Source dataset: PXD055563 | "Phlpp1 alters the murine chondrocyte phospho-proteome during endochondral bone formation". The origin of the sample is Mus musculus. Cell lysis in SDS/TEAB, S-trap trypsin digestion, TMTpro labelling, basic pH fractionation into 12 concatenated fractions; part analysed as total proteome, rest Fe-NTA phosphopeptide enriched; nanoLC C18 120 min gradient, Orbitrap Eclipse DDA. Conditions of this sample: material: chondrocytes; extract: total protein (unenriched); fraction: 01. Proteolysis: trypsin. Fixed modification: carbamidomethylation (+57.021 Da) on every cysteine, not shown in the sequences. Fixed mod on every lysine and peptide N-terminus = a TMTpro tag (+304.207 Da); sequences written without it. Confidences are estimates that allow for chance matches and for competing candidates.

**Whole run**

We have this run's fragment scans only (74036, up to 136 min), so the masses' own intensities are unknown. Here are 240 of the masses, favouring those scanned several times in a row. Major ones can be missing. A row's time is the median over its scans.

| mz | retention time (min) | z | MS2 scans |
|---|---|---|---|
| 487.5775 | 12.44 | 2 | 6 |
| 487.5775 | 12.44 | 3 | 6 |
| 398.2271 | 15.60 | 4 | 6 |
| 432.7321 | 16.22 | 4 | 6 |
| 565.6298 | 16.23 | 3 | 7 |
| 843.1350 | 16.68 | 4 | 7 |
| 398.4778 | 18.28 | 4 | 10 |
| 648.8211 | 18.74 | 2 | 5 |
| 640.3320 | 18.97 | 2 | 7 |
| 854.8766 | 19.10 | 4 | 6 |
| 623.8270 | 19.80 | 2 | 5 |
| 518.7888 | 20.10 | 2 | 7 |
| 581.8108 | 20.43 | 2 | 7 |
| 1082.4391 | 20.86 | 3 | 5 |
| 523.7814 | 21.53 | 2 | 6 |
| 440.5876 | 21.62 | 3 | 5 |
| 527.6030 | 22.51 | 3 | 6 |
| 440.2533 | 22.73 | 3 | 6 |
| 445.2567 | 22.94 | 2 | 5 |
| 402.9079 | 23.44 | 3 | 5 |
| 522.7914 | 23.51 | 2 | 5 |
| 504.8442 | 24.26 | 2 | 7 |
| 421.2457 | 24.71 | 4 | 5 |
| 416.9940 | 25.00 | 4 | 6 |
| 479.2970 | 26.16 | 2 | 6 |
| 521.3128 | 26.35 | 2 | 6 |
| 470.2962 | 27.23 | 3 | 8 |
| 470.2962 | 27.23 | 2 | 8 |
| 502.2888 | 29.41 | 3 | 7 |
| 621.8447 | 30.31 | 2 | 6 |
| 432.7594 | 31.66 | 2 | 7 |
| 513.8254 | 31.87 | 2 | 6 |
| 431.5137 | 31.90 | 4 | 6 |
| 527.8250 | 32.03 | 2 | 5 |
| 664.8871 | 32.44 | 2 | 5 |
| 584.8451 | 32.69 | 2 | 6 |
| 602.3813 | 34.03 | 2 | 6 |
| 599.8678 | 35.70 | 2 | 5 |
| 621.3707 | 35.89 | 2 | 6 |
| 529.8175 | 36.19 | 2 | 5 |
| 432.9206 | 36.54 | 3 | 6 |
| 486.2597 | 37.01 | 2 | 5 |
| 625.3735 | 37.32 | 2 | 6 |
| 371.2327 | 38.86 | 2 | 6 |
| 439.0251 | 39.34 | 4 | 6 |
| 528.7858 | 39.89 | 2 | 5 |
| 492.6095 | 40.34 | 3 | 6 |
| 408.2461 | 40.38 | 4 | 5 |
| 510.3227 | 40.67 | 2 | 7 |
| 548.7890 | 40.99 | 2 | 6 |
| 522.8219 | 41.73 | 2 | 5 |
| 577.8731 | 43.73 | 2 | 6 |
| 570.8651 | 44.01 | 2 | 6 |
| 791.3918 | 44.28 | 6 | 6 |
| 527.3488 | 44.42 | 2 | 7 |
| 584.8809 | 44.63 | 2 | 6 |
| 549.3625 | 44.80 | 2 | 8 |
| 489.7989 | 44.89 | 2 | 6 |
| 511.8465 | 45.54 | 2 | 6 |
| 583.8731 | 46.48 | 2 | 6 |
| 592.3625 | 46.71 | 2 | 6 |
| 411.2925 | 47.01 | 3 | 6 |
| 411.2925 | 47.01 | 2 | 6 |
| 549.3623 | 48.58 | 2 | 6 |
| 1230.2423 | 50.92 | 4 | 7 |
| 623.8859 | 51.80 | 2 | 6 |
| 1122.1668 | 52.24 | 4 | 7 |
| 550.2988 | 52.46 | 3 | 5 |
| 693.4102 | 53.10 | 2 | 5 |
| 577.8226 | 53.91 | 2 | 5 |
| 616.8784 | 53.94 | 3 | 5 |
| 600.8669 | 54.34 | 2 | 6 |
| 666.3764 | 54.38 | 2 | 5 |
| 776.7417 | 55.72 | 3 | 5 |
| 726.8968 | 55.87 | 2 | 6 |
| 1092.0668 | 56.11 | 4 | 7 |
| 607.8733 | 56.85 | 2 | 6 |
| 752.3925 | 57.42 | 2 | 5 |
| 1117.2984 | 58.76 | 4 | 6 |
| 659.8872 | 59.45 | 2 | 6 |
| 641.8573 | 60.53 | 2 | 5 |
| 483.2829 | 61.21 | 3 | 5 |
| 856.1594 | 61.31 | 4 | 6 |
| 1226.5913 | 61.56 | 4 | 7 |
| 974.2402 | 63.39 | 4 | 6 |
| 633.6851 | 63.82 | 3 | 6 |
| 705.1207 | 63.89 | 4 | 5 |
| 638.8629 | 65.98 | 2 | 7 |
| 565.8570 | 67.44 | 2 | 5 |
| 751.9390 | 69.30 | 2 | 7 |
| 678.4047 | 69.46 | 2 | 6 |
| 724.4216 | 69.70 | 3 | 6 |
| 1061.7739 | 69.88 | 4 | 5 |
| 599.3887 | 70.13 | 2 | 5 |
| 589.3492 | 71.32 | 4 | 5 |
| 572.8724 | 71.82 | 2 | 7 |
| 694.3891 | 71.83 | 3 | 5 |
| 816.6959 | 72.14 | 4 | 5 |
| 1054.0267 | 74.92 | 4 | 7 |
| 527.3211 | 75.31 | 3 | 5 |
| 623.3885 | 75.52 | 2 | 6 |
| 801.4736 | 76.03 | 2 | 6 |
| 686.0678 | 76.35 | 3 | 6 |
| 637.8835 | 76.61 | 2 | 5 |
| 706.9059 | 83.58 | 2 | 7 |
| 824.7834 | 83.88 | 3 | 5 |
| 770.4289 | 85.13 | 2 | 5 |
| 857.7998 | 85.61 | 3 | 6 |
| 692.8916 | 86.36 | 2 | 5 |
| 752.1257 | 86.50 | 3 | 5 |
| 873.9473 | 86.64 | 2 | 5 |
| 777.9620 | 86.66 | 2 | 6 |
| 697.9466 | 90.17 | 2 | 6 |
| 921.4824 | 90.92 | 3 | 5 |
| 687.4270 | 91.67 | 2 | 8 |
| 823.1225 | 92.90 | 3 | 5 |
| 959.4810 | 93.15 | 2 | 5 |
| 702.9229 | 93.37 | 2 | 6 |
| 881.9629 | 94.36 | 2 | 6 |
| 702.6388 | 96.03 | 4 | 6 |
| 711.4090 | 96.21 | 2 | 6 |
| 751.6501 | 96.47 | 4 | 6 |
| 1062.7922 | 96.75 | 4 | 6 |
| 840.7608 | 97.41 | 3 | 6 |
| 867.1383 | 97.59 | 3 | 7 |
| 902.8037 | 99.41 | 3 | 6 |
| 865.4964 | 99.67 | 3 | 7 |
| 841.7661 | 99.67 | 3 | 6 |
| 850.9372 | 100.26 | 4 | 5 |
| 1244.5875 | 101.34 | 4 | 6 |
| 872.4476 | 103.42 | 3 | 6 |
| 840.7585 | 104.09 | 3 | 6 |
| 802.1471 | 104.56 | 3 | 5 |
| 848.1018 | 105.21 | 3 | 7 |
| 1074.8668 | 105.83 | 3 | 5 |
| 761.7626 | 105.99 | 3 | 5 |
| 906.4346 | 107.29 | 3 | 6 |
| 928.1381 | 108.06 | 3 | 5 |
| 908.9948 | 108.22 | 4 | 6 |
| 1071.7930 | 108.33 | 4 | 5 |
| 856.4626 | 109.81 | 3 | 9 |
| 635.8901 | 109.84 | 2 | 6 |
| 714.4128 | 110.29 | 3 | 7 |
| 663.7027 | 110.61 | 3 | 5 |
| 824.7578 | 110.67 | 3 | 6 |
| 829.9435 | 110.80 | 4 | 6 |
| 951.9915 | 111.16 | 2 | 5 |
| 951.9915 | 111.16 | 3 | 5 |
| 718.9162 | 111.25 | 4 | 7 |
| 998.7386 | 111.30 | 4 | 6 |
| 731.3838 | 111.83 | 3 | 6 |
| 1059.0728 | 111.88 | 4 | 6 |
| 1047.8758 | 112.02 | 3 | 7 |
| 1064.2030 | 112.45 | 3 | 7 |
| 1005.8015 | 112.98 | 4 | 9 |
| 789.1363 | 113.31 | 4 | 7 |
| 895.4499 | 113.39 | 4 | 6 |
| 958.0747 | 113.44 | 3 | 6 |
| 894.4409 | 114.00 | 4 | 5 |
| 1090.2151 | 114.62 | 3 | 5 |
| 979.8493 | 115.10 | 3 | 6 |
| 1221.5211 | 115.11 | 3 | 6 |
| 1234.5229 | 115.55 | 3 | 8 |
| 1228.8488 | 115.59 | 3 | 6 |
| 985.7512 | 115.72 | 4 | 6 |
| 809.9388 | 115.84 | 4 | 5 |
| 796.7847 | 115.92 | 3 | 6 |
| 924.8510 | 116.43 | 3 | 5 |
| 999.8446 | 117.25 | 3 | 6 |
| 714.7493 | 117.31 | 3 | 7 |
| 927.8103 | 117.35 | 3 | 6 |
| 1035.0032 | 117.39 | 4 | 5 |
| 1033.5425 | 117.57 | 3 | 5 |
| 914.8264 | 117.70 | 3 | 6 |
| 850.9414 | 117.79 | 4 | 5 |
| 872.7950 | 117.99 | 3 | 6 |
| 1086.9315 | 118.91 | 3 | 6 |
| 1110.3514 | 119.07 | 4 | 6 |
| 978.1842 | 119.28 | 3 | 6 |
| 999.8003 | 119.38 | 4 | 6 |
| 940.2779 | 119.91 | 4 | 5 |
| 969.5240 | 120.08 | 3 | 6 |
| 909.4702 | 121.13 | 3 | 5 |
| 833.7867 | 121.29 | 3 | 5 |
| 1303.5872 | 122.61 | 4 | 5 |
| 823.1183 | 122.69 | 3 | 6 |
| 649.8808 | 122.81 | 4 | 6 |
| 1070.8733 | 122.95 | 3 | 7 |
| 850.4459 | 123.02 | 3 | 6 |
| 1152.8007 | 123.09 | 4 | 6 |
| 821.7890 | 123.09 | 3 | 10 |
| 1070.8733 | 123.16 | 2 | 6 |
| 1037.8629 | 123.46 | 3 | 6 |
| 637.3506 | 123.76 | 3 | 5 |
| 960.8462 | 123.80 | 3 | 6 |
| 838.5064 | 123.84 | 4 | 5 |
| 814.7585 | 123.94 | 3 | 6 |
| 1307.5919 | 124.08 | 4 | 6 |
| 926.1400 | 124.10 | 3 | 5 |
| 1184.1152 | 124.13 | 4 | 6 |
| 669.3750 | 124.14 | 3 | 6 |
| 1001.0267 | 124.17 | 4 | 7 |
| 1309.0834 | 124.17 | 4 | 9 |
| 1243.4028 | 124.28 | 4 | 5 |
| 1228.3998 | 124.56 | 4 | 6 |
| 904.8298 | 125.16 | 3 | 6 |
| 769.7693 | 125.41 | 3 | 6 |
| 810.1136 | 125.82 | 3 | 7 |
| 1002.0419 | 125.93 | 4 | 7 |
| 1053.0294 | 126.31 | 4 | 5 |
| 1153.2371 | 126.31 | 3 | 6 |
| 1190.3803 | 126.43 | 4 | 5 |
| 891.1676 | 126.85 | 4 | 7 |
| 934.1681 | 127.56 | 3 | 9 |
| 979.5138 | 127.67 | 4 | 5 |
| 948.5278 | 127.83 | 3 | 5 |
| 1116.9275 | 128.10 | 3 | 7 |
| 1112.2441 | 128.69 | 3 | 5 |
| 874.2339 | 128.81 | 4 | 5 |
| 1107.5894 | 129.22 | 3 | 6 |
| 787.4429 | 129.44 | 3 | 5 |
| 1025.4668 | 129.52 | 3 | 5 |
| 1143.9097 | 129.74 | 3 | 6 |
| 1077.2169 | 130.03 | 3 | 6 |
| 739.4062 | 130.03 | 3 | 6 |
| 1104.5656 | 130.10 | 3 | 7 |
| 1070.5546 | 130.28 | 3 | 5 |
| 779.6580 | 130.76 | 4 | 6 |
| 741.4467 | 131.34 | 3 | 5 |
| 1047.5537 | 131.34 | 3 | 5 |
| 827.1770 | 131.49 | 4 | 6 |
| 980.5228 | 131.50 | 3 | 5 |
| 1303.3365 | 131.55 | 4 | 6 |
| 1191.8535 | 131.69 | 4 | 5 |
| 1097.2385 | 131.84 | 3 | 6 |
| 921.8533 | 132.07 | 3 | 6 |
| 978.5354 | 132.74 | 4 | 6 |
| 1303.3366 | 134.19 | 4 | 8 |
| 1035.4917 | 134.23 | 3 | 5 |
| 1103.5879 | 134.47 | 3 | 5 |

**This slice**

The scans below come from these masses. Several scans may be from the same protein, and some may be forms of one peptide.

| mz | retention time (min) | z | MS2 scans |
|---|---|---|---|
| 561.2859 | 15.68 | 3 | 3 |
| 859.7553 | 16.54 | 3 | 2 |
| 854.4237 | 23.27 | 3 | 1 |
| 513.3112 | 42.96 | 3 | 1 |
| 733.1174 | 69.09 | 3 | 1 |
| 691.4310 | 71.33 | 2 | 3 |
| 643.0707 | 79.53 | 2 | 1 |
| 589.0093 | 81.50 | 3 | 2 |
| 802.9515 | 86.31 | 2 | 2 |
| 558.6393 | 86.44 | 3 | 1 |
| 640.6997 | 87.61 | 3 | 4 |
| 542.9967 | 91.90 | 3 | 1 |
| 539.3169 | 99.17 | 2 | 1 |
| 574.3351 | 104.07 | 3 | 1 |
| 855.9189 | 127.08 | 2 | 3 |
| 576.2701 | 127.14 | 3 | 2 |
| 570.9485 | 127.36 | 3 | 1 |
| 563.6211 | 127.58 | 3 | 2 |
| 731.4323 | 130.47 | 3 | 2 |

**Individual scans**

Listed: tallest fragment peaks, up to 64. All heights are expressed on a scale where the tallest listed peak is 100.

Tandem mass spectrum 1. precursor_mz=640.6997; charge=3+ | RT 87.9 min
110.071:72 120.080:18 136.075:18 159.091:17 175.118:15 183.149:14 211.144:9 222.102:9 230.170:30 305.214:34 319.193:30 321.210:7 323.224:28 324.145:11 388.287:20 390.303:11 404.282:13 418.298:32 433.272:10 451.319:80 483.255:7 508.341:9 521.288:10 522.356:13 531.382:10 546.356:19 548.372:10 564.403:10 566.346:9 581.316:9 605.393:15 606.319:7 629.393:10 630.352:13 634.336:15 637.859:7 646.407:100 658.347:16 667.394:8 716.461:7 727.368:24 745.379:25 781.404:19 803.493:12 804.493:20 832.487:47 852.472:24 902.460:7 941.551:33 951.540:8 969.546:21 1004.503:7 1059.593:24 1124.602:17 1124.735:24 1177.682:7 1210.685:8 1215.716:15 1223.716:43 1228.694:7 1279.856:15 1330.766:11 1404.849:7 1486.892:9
Sequences that fit:
1. ILDWHVANTDK (confidence 99%)
Ion assignments: {"110.071": "immonium H", "159.091": "immonium W", "305.214": "tag ion", "390.303": "a(1)", "418.298": "b(1)", "451.319": "y(1)", "531.382": "b(2)", "566.346": "y(2)", "646.407": "b(3)", "667.394": "y(3)", "804.493": "a(4)", "832.487": "b(4)", "852.472": "y(5)", "941.551": "a(5)", "951.540": "y(6)", "969.546": "b(5)"}

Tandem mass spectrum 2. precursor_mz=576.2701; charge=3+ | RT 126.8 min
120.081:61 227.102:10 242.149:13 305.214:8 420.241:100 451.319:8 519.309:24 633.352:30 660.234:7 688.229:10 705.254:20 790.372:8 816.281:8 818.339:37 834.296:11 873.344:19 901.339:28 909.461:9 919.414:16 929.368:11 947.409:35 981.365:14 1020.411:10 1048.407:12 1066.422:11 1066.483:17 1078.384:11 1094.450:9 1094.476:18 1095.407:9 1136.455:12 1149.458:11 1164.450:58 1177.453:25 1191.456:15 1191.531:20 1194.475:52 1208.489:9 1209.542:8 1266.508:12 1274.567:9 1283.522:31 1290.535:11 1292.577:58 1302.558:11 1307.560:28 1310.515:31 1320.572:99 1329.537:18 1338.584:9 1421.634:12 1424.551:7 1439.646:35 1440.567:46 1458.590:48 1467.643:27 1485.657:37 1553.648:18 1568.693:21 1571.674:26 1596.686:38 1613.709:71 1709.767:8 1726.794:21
Sequences that fit:
1. DVNFEFPEFQL with a calcium ion in place of two protons (+37.947 Da) (unlocalised) (confidence 90%)
Ion assignments: {"120.081": "immonium F", "242.149": "y(2)-18", "305.214": "tag ion", "420.241": "b(1)", "519.309": "b(2)", "633.352": "b(3)", "919.414": "a(5)", "929.368": "y(7)-18", "947.409": "b(5)", "1066.483": "a(6)", "1094.450": "y(8)", "1094.476": "b(6)", "1191.456": "y(9)-17", "1191.531": "b(7)", "1208.489": "y(9)", "1290.535": "y(10)-17", "1292.577": "a(8)", "1302.558": "b(8)-18", "1307.560": "y(10)", "1320.572": "b(8)", "1439.646": "a(9)", "1467.643": "b(9)", "1726.794": "precursor"}

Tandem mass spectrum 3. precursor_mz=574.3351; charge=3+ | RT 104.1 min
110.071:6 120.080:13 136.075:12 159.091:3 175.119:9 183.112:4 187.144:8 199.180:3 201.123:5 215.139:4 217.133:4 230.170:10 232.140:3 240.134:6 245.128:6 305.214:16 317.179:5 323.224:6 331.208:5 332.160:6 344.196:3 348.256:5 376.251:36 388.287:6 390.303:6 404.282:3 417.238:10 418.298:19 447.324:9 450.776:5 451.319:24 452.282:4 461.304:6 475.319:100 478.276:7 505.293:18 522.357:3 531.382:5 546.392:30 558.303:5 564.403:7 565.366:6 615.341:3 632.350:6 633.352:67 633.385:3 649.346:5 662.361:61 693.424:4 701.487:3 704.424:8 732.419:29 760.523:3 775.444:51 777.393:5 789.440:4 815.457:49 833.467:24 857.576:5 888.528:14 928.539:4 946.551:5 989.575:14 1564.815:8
Sequences that fit:
1. AEAGVTLISPFVGR (confidence 99%)
Ion assignments: {"120.080": "immonium F", "175.119": "y(1)", "183.112": "int VT-18", "187.144": "int TL-28", "201.123": "int VT", "215.139": "int TL", "217.133": "int PF-28", "232.140": "y(2)", "245.128": "int PF", "305.214": "tag ion", "331.208": "y(3)", "332.160": "int SPF", "344.196": "int PFV", "348.256": "a(1)", "376.251": "b(1)", "478.276": "y(4)", "505.293": "b(2)", "558.303": "y(5)-17", "615.341": "b(4)-18", "633.352": "b(4)", "662.361": "y(6)", "704.424": "a(5)", "732.419": "b(5)", "775.444": "y(7)", "815.457": "b(6)-18", "833.467": "b(6)", "888.528": "y(8)", "928.539": "b(7)-18", "946.551": "b(7)", "989.575": "y(9)"}

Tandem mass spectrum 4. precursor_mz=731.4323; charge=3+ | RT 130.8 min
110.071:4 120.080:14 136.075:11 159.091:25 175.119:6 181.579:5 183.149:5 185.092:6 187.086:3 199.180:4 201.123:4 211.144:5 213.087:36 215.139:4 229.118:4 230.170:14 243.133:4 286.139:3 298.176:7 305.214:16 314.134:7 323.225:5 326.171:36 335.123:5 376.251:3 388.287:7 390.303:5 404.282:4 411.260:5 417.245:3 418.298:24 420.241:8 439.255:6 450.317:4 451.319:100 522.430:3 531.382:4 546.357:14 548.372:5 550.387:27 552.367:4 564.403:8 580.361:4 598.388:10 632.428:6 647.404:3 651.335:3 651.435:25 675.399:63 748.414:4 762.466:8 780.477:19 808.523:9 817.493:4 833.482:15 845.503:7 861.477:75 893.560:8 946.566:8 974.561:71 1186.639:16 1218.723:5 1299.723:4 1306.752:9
Sequences that fit:
1. LQEWLPDLLETVK (confidence 99%)
Ion assignments: {"159.091": "immonium W", "183.149": "int LP-28", "185.092": "int PD-28", "201.123": "int TV", "211.144": "int LP", "213.087": "int PD", "215.139": "int LE-28", "229.118": "int DL", "243.133": "int LE", "305.214": "tag ion", "326.171": "int LPD", "390.303": "a(1)", "418.298": "b(1)", "439.255": "int LPDL", "451.319": "y(1)", "546.357": "b(2)", "550.387": "y(2)", "647.404": "a(3)", "651.435": "y(3)", "675.399": "b(3)", "762.466": "y(4)-18", "780.477": "y(4)", "833.482": "a(4)", "861.477": "b(4)", "893.560": "y(5)", "946.566": "a(5)", "974.561": "b(5)", "1186.639": "b(7)", "1218.723": "y(8)", "1299.723": "b(8)"}

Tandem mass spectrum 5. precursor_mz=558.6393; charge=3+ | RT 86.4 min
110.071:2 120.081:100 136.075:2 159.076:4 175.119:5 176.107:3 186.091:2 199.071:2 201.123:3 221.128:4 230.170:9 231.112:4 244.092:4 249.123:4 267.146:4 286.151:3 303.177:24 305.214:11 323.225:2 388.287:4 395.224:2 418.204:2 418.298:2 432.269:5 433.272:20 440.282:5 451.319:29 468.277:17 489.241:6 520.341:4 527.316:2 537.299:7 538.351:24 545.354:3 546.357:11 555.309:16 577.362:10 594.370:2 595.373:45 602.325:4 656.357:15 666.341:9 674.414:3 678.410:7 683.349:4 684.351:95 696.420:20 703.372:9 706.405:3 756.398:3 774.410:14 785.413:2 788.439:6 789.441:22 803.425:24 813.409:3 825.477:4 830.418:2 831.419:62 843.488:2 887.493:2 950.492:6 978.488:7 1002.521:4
Sequences that fit:
1. YSEFFTGSK (confidence 99%)
Ion assignments: {"120.081": "immonium F", "136.075": "immonium Y", "159.076": "int TG", "221.128": "int FT-28", "231.112": "int FT-18", "249.123": "int FT", "305.214": "tag ion", "440.282": "a(1)", "451.319": "y(1)", "468.277": "b(1)", "520.341": "y(2)-18", "527.316": "a(2)", "537.299": "b(2)-18", "538.351": "y(2)", "555.309": "b(2)", "577.362": "y(3)-18", "595.373": "y(3)", "656.357": "a(3)", "666.341": "b(3)-18", "678.410": "y(4)-18", "684.351": "b(3)", "696.420": "y(4)", "803.425": "a(4)", "813.409": "b(4)-18", "825.477": "y(5)-18", "831.419": "b(4)", "843.488": "y(5)", "950.492": "a(5)", "978.488": "b(5)"}

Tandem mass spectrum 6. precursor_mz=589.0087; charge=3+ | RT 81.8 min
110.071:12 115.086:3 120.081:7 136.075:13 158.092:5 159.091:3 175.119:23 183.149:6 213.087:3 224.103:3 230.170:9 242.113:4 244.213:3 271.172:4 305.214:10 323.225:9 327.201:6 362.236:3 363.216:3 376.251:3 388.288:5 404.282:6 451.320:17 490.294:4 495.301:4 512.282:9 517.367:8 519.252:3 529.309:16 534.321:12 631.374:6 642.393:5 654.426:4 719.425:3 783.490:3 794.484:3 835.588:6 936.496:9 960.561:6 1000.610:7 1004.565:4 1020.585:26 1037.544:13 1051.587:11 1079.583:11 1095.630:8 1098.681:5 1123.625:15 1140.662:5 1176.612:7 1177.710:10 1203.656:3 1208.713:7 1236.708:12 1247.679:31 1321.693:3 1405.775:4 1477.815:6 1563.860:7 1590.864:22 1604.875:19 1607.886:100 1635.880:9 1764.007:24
Sequences that fit:
1. GRPITMYIPSGIR (confidence 99%)
Ion assignments: {"136.075": "immonium Y", "158.092": "y(1)-17", "175.119": "y(1)", "224.103": "int PSG-18", "242.113": "int PSG", "305.214": "tag ion", "362.236": "b(1)", "512.282": "y(5)-17", "529.309": "y(5)", "642.393": "y(6)", "936.496": "y(8)", "960.561": "b(6)", "1037.544": "y(9)", "1095.630": "a(7)", "1123.625": "b(7)", "1208.713": "a(8)", "1236.708": "b(8)", "1247.679": "y(11)", "1477.815": "b(11)"}

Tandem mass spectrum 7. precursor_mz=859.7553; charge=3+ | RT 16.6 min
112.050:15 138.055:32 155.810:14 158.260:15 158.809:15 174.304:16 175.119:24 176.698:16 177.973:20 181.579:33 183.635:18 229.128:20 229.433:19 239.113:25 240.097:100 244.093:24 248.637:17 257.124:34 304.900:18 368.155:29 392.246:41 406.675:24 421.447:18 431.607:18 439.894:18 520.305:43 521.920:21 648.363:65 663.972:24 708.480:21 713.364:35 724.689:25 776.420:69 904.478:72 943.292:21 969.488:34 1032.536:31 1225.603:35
Sequences that fit:
1. SQQQQQQQQQQQQQQM(+15.99)AR (confidence 90%)
Ion assignments: {"175.119": "y(1)", "229.128": "y(2)-17", "392.246": "b(1)", "520.305": "b(2)", "648.363": "b(3)", "713.364": "y(6)-64", "776.420": "b(4)", "904.478": "b(5)", "969.488": "y(8)-64", "1032.536": "b(6)", "1225.603": "y(10)-64"}

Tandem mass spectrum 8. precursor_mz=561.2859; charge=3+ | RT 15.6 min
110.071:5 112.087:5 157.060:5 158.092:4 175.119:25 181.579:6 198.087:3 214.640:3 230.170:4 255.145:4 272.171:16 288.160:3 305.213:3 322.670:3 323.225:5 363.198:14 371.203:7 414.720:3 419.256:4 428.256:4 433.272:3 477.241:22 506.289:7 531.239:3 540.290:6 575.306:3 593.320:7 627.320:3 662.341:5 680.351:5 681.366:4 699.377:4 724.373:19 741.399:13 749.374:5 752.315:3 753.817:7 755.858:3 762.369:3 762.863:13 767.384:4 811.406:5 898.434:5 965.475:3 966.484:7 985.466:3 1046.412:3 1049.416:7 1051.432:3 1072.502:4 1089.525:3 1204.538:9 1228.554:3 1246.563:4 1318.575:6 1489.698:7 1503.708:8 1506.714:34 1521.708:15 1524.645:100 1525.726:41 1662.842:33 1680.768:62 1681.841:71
Sequences that fit:
1. NSSSSSSPSERPR (confidence 99%)
Ion assignments: {"112.087": "immonium R-17", "158.092": "y(1)-17", "175.119": "y(1)", "214.640": "y(3)^2", "255.145": "y(2)-17", "272.171": "y(2)", "305.213": "tag ion", "371.203": "y(6)^2", "414.720": "y(7)^2", "419.256": "b(1)", "506.289": "b(2)", "540.290": "y(4)-17", "575.306": "b(3)-18", "593.320": "b(3)", "627.320": "y(5)-17", "662.341": "b(4)-18", "680.351": "b(4)", "724.373": "y(6)-17", "741.399": "y(6)", "749.374": "b(5)-18", "767.384": "b(5)", "811.406": "y(7)-17", "898.434": "y(8)-17", "985.466": "y(9)-17", "1072.502": "y(10)-17", "1089.525": "y(10)", "1246.563": "y(12)-17", "1681.841": "precursor"}

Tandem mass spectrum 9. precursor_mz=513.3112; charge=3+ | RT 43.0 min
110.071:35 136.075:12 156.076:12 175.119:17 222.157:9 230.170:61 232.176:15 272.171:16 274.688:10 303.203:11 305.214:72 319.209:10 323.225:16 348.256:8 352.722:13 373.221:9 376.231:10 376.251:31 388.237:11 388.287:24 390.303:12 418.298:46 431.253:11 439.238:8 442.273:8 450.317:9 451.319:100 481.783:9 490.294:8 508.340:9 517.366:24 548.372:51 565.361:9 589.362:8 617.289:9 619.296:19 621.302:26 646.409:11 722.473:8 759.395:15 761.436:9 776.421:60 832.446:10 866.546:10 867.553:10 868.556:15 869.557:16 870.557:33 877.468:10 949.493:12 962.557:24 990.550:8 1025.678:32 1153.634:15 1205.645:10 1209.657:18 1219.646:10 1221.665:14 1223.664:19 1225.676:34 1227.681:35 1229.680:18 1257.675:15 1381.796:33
Sequences that fit:
1. AREDTLPK (confidence 95%)
Ion assignments: {"274.688": "y(2)^2", "305.214": "tag ion", "348.256": "a(1)", "376.251": "b(1)", "439.238": "b(5)^2", "451.319": "y(1)", "548.372": "y(2)", "759.395": "b(4)-17", "776.421": "b(4)", "877.468": "b(5)", "962.557": "a(6)", "990.550": "b(6)"}

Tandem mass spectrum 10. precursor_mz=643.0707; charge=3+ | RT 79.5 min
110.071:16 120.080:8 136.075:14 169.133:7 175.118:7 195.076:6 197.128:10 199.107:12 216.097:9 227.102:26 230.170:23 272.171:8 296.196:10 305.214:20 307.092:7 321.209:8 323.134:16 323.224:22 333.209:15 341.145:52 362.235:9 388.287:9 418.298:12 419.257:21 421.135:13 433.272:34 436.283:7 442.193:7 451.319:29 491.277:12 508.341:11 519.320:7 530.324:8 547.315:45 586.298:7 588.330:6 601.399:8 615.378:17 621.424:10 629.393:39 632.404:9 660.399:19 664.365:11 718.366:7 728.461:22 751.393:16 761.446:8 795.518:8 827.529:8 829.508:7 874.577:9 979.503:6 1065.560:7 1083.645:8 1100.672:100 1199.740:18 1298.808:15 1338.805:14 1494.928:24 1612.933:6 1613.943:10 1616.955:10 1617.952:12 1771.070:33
Sequences that fit:
1. GAPVVVPELGKPR (confidence 99%)
Ion assignments: {"175.118": "y(1)", "272.171": "y(2)", "296.196": "int PVV", "305.214": "tag ion", "362.235": "b(1)", "433.272": "b(2)", "530.324": "b(3)", "601.399": "a(4)", "629.393": "b(4)", "728.461": "b(5)", "827.529": "b(6)", "829.508": "int PELGK", "874.577": "y(5)", "1083.645": "y(7)-17", "1100.672": "y(7)", "1199.740": "y(8)", "1298.808": "y(9)", "1494.928": "y(11)"}

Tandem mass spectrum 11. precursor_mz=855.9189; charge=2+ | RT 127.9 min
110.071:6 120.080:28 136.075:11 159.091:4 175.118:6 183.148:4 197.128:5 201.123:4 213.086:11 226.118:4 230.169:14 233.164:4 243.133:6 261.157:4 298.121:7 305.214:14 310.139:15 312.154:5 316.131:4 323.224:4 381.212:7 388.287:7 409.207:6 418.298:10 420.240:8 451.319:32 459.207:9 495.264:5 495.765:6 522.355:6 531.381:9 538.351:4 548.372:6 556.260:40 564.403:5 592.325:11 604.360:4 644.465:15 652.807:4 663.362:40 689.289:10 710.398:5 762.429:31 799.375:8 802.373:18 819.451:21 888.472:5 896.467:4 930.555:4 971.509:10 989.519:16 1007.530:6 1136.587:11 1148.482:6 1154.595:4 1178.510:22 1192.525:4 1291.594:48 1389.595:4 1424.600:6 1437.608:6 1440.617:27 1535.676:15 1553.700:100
Sequences that fit: none found

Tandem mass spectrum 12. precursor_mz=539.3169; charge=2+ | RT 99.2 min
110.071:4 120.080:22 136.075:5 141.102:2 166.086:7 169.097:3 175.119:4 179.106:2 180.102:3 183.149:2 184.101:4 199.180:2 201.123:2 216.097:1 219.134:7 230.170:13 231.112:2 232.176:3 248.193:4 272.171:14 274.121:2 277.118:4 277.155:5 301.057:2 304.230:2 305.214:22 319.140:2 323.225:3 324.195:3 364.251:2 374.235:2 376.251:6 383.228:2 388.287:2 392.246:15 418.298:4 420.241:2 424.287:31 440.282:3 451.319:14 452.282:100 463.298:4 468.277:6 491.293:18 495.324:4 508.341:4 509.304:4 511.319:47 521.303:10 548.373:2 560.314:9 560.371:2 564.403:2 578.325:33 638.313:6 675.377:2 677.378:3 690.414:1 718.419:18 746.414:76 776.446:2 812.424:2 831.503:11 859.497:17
Sequences that fit:
1. WSPAIIS (confidence 85%)
Ion assignments: {"201.123": "y(2)-18", "219.134": "y(2)", "305.214": "tag ion", "463.298": "a(1)", "491.293": "b(1)", "560.314": "b(2)-18", "578.325": "b(2)", "675.377": "b(3)", "718.419": "a(4)", "746.414": "b(4)", "831.503": "a(5)", "859.497": "b(5)"}

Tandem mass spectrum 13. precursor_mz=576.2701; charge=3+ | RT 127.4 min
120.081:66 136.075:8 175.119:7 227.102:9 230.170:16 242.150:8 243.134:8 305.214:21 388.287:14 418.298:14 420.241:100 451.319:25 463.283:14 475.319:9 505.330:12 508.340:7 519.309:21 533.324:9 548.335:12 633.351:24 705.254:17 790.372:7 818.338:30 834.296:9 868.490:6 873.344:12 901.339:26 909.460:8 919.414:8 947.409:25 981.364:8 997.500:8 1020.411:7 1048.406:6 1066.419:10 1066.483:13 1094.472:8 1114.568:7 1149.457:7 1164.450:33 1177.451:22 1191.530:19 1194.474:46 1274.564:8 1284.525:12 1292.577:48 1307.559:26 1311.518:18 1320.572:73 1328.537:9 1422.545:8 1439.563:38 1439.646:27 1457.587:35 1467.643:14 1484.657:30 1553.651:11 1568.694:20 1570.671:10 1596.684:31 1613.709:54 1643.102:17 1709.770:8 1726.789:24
Sequences that fit: none found

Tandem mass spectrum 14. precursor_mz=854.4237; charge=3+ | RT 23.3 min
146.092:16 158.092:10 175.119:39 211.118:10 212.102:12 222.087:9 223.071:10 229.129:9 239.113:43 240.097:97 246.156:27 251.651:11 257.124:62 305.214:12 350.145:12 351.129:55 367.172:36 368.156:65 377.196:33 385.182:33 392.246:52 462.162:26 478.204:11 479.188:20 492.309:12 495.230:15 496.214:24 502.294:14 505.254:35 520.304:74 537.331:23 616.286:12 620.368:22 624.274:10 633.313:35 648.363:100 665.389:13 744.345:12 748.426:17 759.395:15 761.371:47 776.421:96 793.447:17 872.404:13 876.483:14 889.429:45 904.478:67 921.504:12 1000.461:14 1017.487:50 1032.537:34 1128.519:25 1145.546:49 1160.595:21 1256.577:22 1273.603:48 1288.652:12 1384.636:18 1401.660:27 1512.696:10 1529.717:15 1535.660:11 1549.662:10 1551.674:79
Compared with scan 7, this peptide measures about 15.99 Da lighter. The peaks in common include that scan's b(1), b(2), b(3), b(4), b(5), b(6) and y(1).
Sequences that fit:
1. SQQQQQQQQQQQQQQMAR (confidence 99%)
Ion assignments: {"158.092": "y(1)-17", "175.119": "y(1)", "229.129": "y(2)-17", "246.156": "y(2)", "257.124": "int QQ", "305.214": "tag ion", "377.196": "y(3)", "385.182": "int QQQ", "392.246": "b(1)", "492.309": "a(2)", "502.294": "b(2)-18", "505.254": "y(4)", "520.304": "b(2)", "616.286": "y(5)-17", "620.368": "a(3)", "633.313": "y(5)", "648.363": "b(3)", "744.345": "y(6)-17", "748.426": "a(4)", "759.395": "b(4)-17", "761.371": "y(6)", "776.421": "b(4)", "872.404": "y(7)-17", "876.483": "a(5)", "889.429": "y(7)", "904.478": "b(5)", "1000.461": "y(8)-17", "1017.487": "y(8)", "1032.537": "b(6)", "1128.519": "y(9)-17", "1145.546": "y(9)", "1160.595": "b(7)", "1256.577": "y(10)-17", "1273.603": "y(10)", "1288.652": "b(8)", "1384.636": "y(11)-17", "1401.660": "y(11)", "1512.696": "y(12)-17", "1529.717": "y(12)"}

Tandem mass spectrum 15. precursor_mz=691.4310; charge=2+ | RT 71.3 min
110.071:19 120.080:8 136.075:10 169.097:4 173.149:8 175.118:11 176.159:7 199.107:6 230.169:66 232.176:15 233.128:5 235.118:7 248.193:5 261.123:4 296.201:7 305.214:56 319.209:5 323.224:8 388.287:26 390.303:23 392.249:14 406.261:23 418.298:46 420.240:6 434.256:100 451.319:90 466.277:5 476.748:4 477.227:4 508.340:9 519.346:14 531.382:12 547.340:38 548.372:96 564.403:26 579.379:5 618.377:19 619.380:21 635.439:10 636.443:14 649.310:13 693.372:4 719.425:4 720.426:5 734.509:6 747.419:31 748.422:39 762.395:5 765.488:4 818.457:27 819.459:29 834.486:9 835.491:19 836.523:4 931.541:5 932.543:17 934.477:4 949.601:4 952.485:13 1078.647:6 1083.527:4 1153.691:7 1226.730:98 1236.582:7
Sequences that fit:
1. EIAEAIK (confidence 98%)
Ion assignments: {"305.214": "tag ion", "406.261": "a(1)", "434.256": "b(1)", "451.319": "y(1)", "519.346": "a(2)", "547.340": "b(2)", "564.403": "y(2)", "618.377": "b(3)", "635.439": "y(3)", "719.425": "a(4)", "747.419": "b(4)", "818.457": "b(5)", "819.459": "b(5) isotope", "931.541": "b(6)"}

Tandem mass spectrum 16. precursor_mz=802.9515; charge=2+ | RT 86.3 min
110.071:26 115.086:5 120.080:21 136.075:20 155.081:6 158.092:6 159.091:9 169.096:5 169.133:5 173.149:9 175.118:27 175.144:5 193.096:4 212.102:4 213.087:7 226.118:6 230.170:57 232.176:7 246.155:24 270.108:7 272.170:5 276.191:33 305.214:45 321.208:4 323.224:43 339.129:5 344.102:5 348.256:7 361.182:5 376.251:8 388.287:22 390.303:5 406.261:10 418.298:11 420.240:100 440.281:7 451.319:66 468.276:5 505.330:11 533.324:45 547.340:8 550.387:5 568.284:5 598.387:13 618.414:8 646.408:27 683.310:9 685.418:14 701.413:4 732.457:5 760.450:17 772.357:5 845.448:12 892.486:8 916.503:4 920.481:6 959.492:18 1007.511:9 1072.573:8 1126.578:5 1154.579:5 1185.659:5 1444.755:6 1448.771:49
Sequences that fit:
1. DLLNCSFK (confidence 99%)
Ion assignments: {"120.080": "immonium F", "305.214": "tag ion", "420.240": "b(1)", "451.319": "y(1)", "505.330": "a(2)", "533.324": "b(2)", "598.387": "y(2)", "618.414": "a(3)", "646.408": "b(3)", "685.418": "y(3)", "732.457": "a(4)", "760.450": "b(4)", "845.448": "y(4)", "892.486": "a(5)", "920.481": "b(5)", "959.492": "y(5)", "1007.511": "b(6)", "1072.573": "y(6)", "1154.579": "b(7)", "1185.659": "y(7)"}

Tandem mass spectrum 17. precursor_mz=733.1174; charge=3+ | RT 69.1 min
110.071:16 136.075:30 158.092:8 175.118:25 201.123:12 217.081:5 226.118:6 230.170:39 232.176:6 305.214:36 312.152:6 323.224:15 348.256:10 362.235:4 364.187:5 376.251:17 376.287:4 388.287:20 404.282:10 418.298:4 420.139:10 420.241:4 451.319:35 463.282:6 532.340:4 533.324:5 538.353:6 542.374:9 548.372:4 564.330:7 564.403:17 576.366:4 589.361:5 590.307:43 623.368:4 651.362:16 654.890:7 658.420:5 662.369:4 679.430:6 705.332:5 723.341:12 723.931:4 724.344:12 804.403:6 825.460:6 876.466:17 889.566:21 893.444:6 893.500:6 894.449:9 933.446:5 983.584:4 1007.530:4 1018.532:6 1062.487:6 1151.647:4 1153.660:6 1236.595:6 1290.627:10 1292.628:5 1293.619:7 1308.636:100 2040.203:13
Sequences that fit:
1. ASTSPQKPLDLK (confidence 99%)
Ion assignments: {"305.214": "tag ion", "348.256": "a(1)", "376.251": "b(1)", "451.319": "y(1)", "463.282": "b(2)", "564.330": "b(3)", "564.403": "y(2)", "623.368": "a(4)", "651.362": "b(4)", "654.890": "b(7)^2", "658.420": "int PQK", "679.430": "y(3)", "876.466": "b(6)", "889.566": "y(5)", "983.584": "int PQKPLD"}

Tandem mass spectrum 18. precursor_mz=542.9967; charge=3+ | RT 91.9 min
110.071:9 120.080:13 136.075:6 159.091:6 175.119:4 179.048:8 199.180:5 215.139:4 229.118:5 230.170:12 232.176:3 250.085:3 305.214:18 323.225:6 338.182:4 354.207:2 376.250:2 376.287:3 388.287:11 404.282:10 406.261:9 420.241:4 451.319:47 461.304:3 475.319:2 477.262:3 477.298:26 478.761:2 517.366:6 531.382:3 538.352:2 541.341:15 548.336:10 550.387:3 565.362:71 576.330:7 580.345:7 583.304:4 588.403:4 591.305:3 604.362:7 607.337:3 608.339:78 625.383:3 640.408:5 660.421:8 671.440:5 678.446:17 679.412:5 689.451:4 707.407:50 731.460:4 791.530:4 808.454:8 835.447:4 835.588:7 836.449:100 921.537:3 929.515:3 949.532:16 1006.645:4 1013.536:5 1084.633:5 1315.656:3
Sequences that fit:
1. TAMVELINK (confidence 99%)
Ion assignments: {"229.118": "int VE", "305.214": "tag ion", "406.261": "b(1)", "451.319": "y(1)", "477.298": "b(2)", "548.336": "y(2)-17", "565.362": "y(2)", "580.345": "a(3)", "608.339": "b(3)", "678.446": "y(3)", "679.412": "a(4)", "707.407": "b(4)", "791.530": "y(4)", "808.454": "a(5)", "836.449": "b(5)", "921.537": "a(6)", "949.532": "b(6)"}

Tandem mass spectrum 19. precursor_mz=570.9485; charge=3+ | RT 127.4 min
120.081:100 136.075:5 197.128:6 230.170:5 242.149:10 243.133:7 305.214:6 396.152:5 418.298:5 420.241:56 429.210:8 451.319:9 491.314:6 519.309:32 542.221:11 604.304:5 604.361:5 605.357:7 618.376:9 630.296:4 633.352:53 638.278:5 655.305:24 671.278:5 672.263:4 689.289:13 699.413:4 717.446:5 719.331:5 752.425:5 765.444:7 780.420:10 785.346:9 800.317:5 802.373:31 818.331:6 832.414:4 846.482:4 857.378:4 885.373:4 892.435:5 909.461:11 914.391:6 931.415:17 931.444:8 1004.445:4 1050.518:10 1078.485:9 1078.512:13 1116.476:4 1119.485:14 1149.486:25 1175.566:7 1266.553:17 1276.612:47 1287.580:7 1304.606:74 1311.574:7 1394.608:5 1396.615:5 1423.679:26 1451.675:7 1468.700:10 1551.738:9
Relative to scan 2, this peptide measures about 15.96 Da lighter. Shared peaks include that scan's b(1), b(2) and b(3). Moved by the same mass: that scan's b(8) to 1304.606, b(9) to 1451.675, y(8) to 1078.485.
Sequences that fit:
1. DVNFEFPEFQL plus a sodium ion in place of a proton (+21.982 Da), site not determined (confidence 90%)
Ion assignments: {"120.081": "immonium F", "242.149": "y(2)-18", "243.133": "y(2)-17", "305.214": "tag ion", "396.152": "int FPE(+21.98)", "420.241": "b(1)", "491.314": "a(2)", "519.309": "b(2)", "605.357": "a(3)", "633.352": "b(3)", "638.278": "y(5)-17", "655.305": "y(5)", "752.425": "a(4)", "780.420": "b(4)", "785.346": "y(6)-17", "802.373": "y(6)", "892.435": "b(5)-17", "909.461": "b(5)", "914.391": "y(7)-17", "931.415": "y(7)", "1078.485": "y(8)", "1276.612": "a(8)", "1287.580": "b(8)-17", "1304.606": "b(8)", "1423.679": "a(9)", "1451.675": "b(9)"}

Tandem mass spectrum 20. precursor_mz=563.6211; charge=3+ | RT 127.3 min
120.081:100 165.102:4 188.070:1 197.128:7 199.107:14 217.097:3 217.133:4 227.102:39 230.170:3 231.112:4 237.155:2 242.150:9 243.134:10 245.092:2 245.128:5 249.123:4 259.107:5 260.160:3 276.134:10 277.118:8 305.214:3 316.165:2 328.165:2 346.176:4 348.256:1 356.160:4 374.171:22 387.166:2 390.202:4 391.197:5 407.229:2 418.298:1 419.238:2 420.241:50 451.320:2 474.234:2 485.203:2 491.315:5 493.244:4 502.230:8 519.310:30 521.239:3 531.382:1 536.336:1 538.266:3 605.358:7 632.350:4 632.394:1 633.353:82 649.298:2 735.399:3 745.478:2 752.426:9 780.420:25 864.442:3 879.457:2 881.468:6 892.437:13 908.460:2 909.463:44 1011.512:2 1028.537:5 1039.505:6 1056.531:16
Relative to scan 19, this peptide measures about 21.98 Da lighter. The peaks in common include scan 19's b(1), b(2), b(3), b(4) and b(5).
Sequences that fit:
1. DVNFEFPEFQL (confidence 99%)
Ion assignments: {"120.081": "immonium F", "199.107": "int PE-28", "217.133": "int FP-28", "227.102": "int PE", "242.150": "y(2)-18", "243.134": "y(2)-17", "245.128": "int FP", "249.123": "int FE-28", "259.107": "int FE-18", "260.160": "y(2)", "276.134": "int FQ", "277.118": "int FE", "305.214": "tag ion", "356.160": "int EFP-18", "374.171": "int EFP", "390.202": "y(3)-17", "407.229": "y(3)", "420.241": "b(1)", "491.315": "a(2)", "502.230": "int PEFQ", "519.310": "b(2)", "521.239": "int FEFP", "605.358": "a(3)", "633.353": "b(3)", "752.426": "a(4)", "780.420": "b(4)", "881.468": "a(5)", "892.437": "b(5)-17", "909.463": "b(5)", "1028.537": "a(6)", "1039.505": "b(6)-17", "1056.531": "b(6)"}

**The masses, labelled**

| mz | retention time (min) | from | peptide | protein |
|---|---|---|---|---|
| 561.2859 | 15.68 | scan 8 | NSSSSSSPSERPR | Eml3 |
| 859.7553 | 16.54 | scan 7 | SQQQQQQQQQQQQQQM(+15.99)AR | Ncor2 |
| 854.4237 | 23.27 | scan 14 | SQQQQQQQQQQQQQQMAR | Ncor2 |
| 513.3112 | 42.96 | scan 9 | AREDTLPK | Ncor2 |
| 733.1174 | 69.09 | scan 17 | ASTSPQKPLDLK | Ncor2 |
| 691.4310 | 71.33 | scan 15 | EIAEAIK | Sdf4 |
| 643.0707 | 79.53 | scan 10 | GAPVVVPELGKPR | Ncor2 |
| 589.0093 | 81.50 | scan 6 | GRPITMYIPSGIR | Eml3 |
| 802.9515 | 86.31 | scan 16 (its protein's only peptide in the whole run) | DLLNCSFK | Nampt (rests on one peptide) |
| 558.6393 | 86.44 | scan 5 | YSEFFTGSK | Sdf4 |
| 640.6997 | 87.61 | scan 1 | ILDWHVANTDK | Taldo1 |
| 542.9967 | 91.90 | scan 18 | TAMVELINK | Cog2 |
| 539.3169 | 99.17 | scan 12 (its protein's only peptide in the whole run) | WSPAIIS | Ccny (rests on one peptide) |
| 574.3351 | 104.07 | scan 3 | AEAGVTLISPFVGR | Taldo1 |
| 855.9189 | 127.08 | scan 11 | no label | - |
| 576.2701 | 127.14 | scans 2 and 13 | DVNFEFPEFQL with a calcium ion in place of two protons (+37.947 Da) (unlocalised) | Rps7 |
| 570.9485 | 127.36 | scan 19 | DVNFEFPEFQL plus a sodium ion in place of a proton (+21.982 Da), site not determined | Rps7 |
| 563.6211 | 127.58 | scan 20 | DVNFEFPEFQL | Rps7 |
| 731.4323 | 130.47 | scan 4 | LQEWLPDLLETVK | Cog2 |

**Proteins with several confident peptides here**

- Scans 1 and 3: 2 peptides of Transaldolase (Taldo1, Q93092). These scans cover residues 179-203 of its 337 residues.
- Scans 4 and 18: 2 peptides of Conserved oligomeric Golgi complex subunit 2 (Cog2, Q921L5). These scans cover residues 58-66 and 515-527 of its 731 residues.
- Scans 5 and 15: 2 peptides of 45 kDa calcium-binding protein (Sdf4, Q61112). These scans cover residues 175-181 and 341-349 of its 361 residues.
- Scans 6 and 8: 2 peptides of Echinoderm microtubule-associated protein-like 3 (Eml3, Q8VC03). These scans cover residues 156-168 and 223-235 of its 897 residues.
- Scans 7, 9, 10, 14 and 17: 4 peptides of Nuclear receptor corepressor 2 (Ncor2, Q9WU42). These scans cover residues 493-510, 952-963, 1227-1234 and 1495-1507 of its 2472 residues.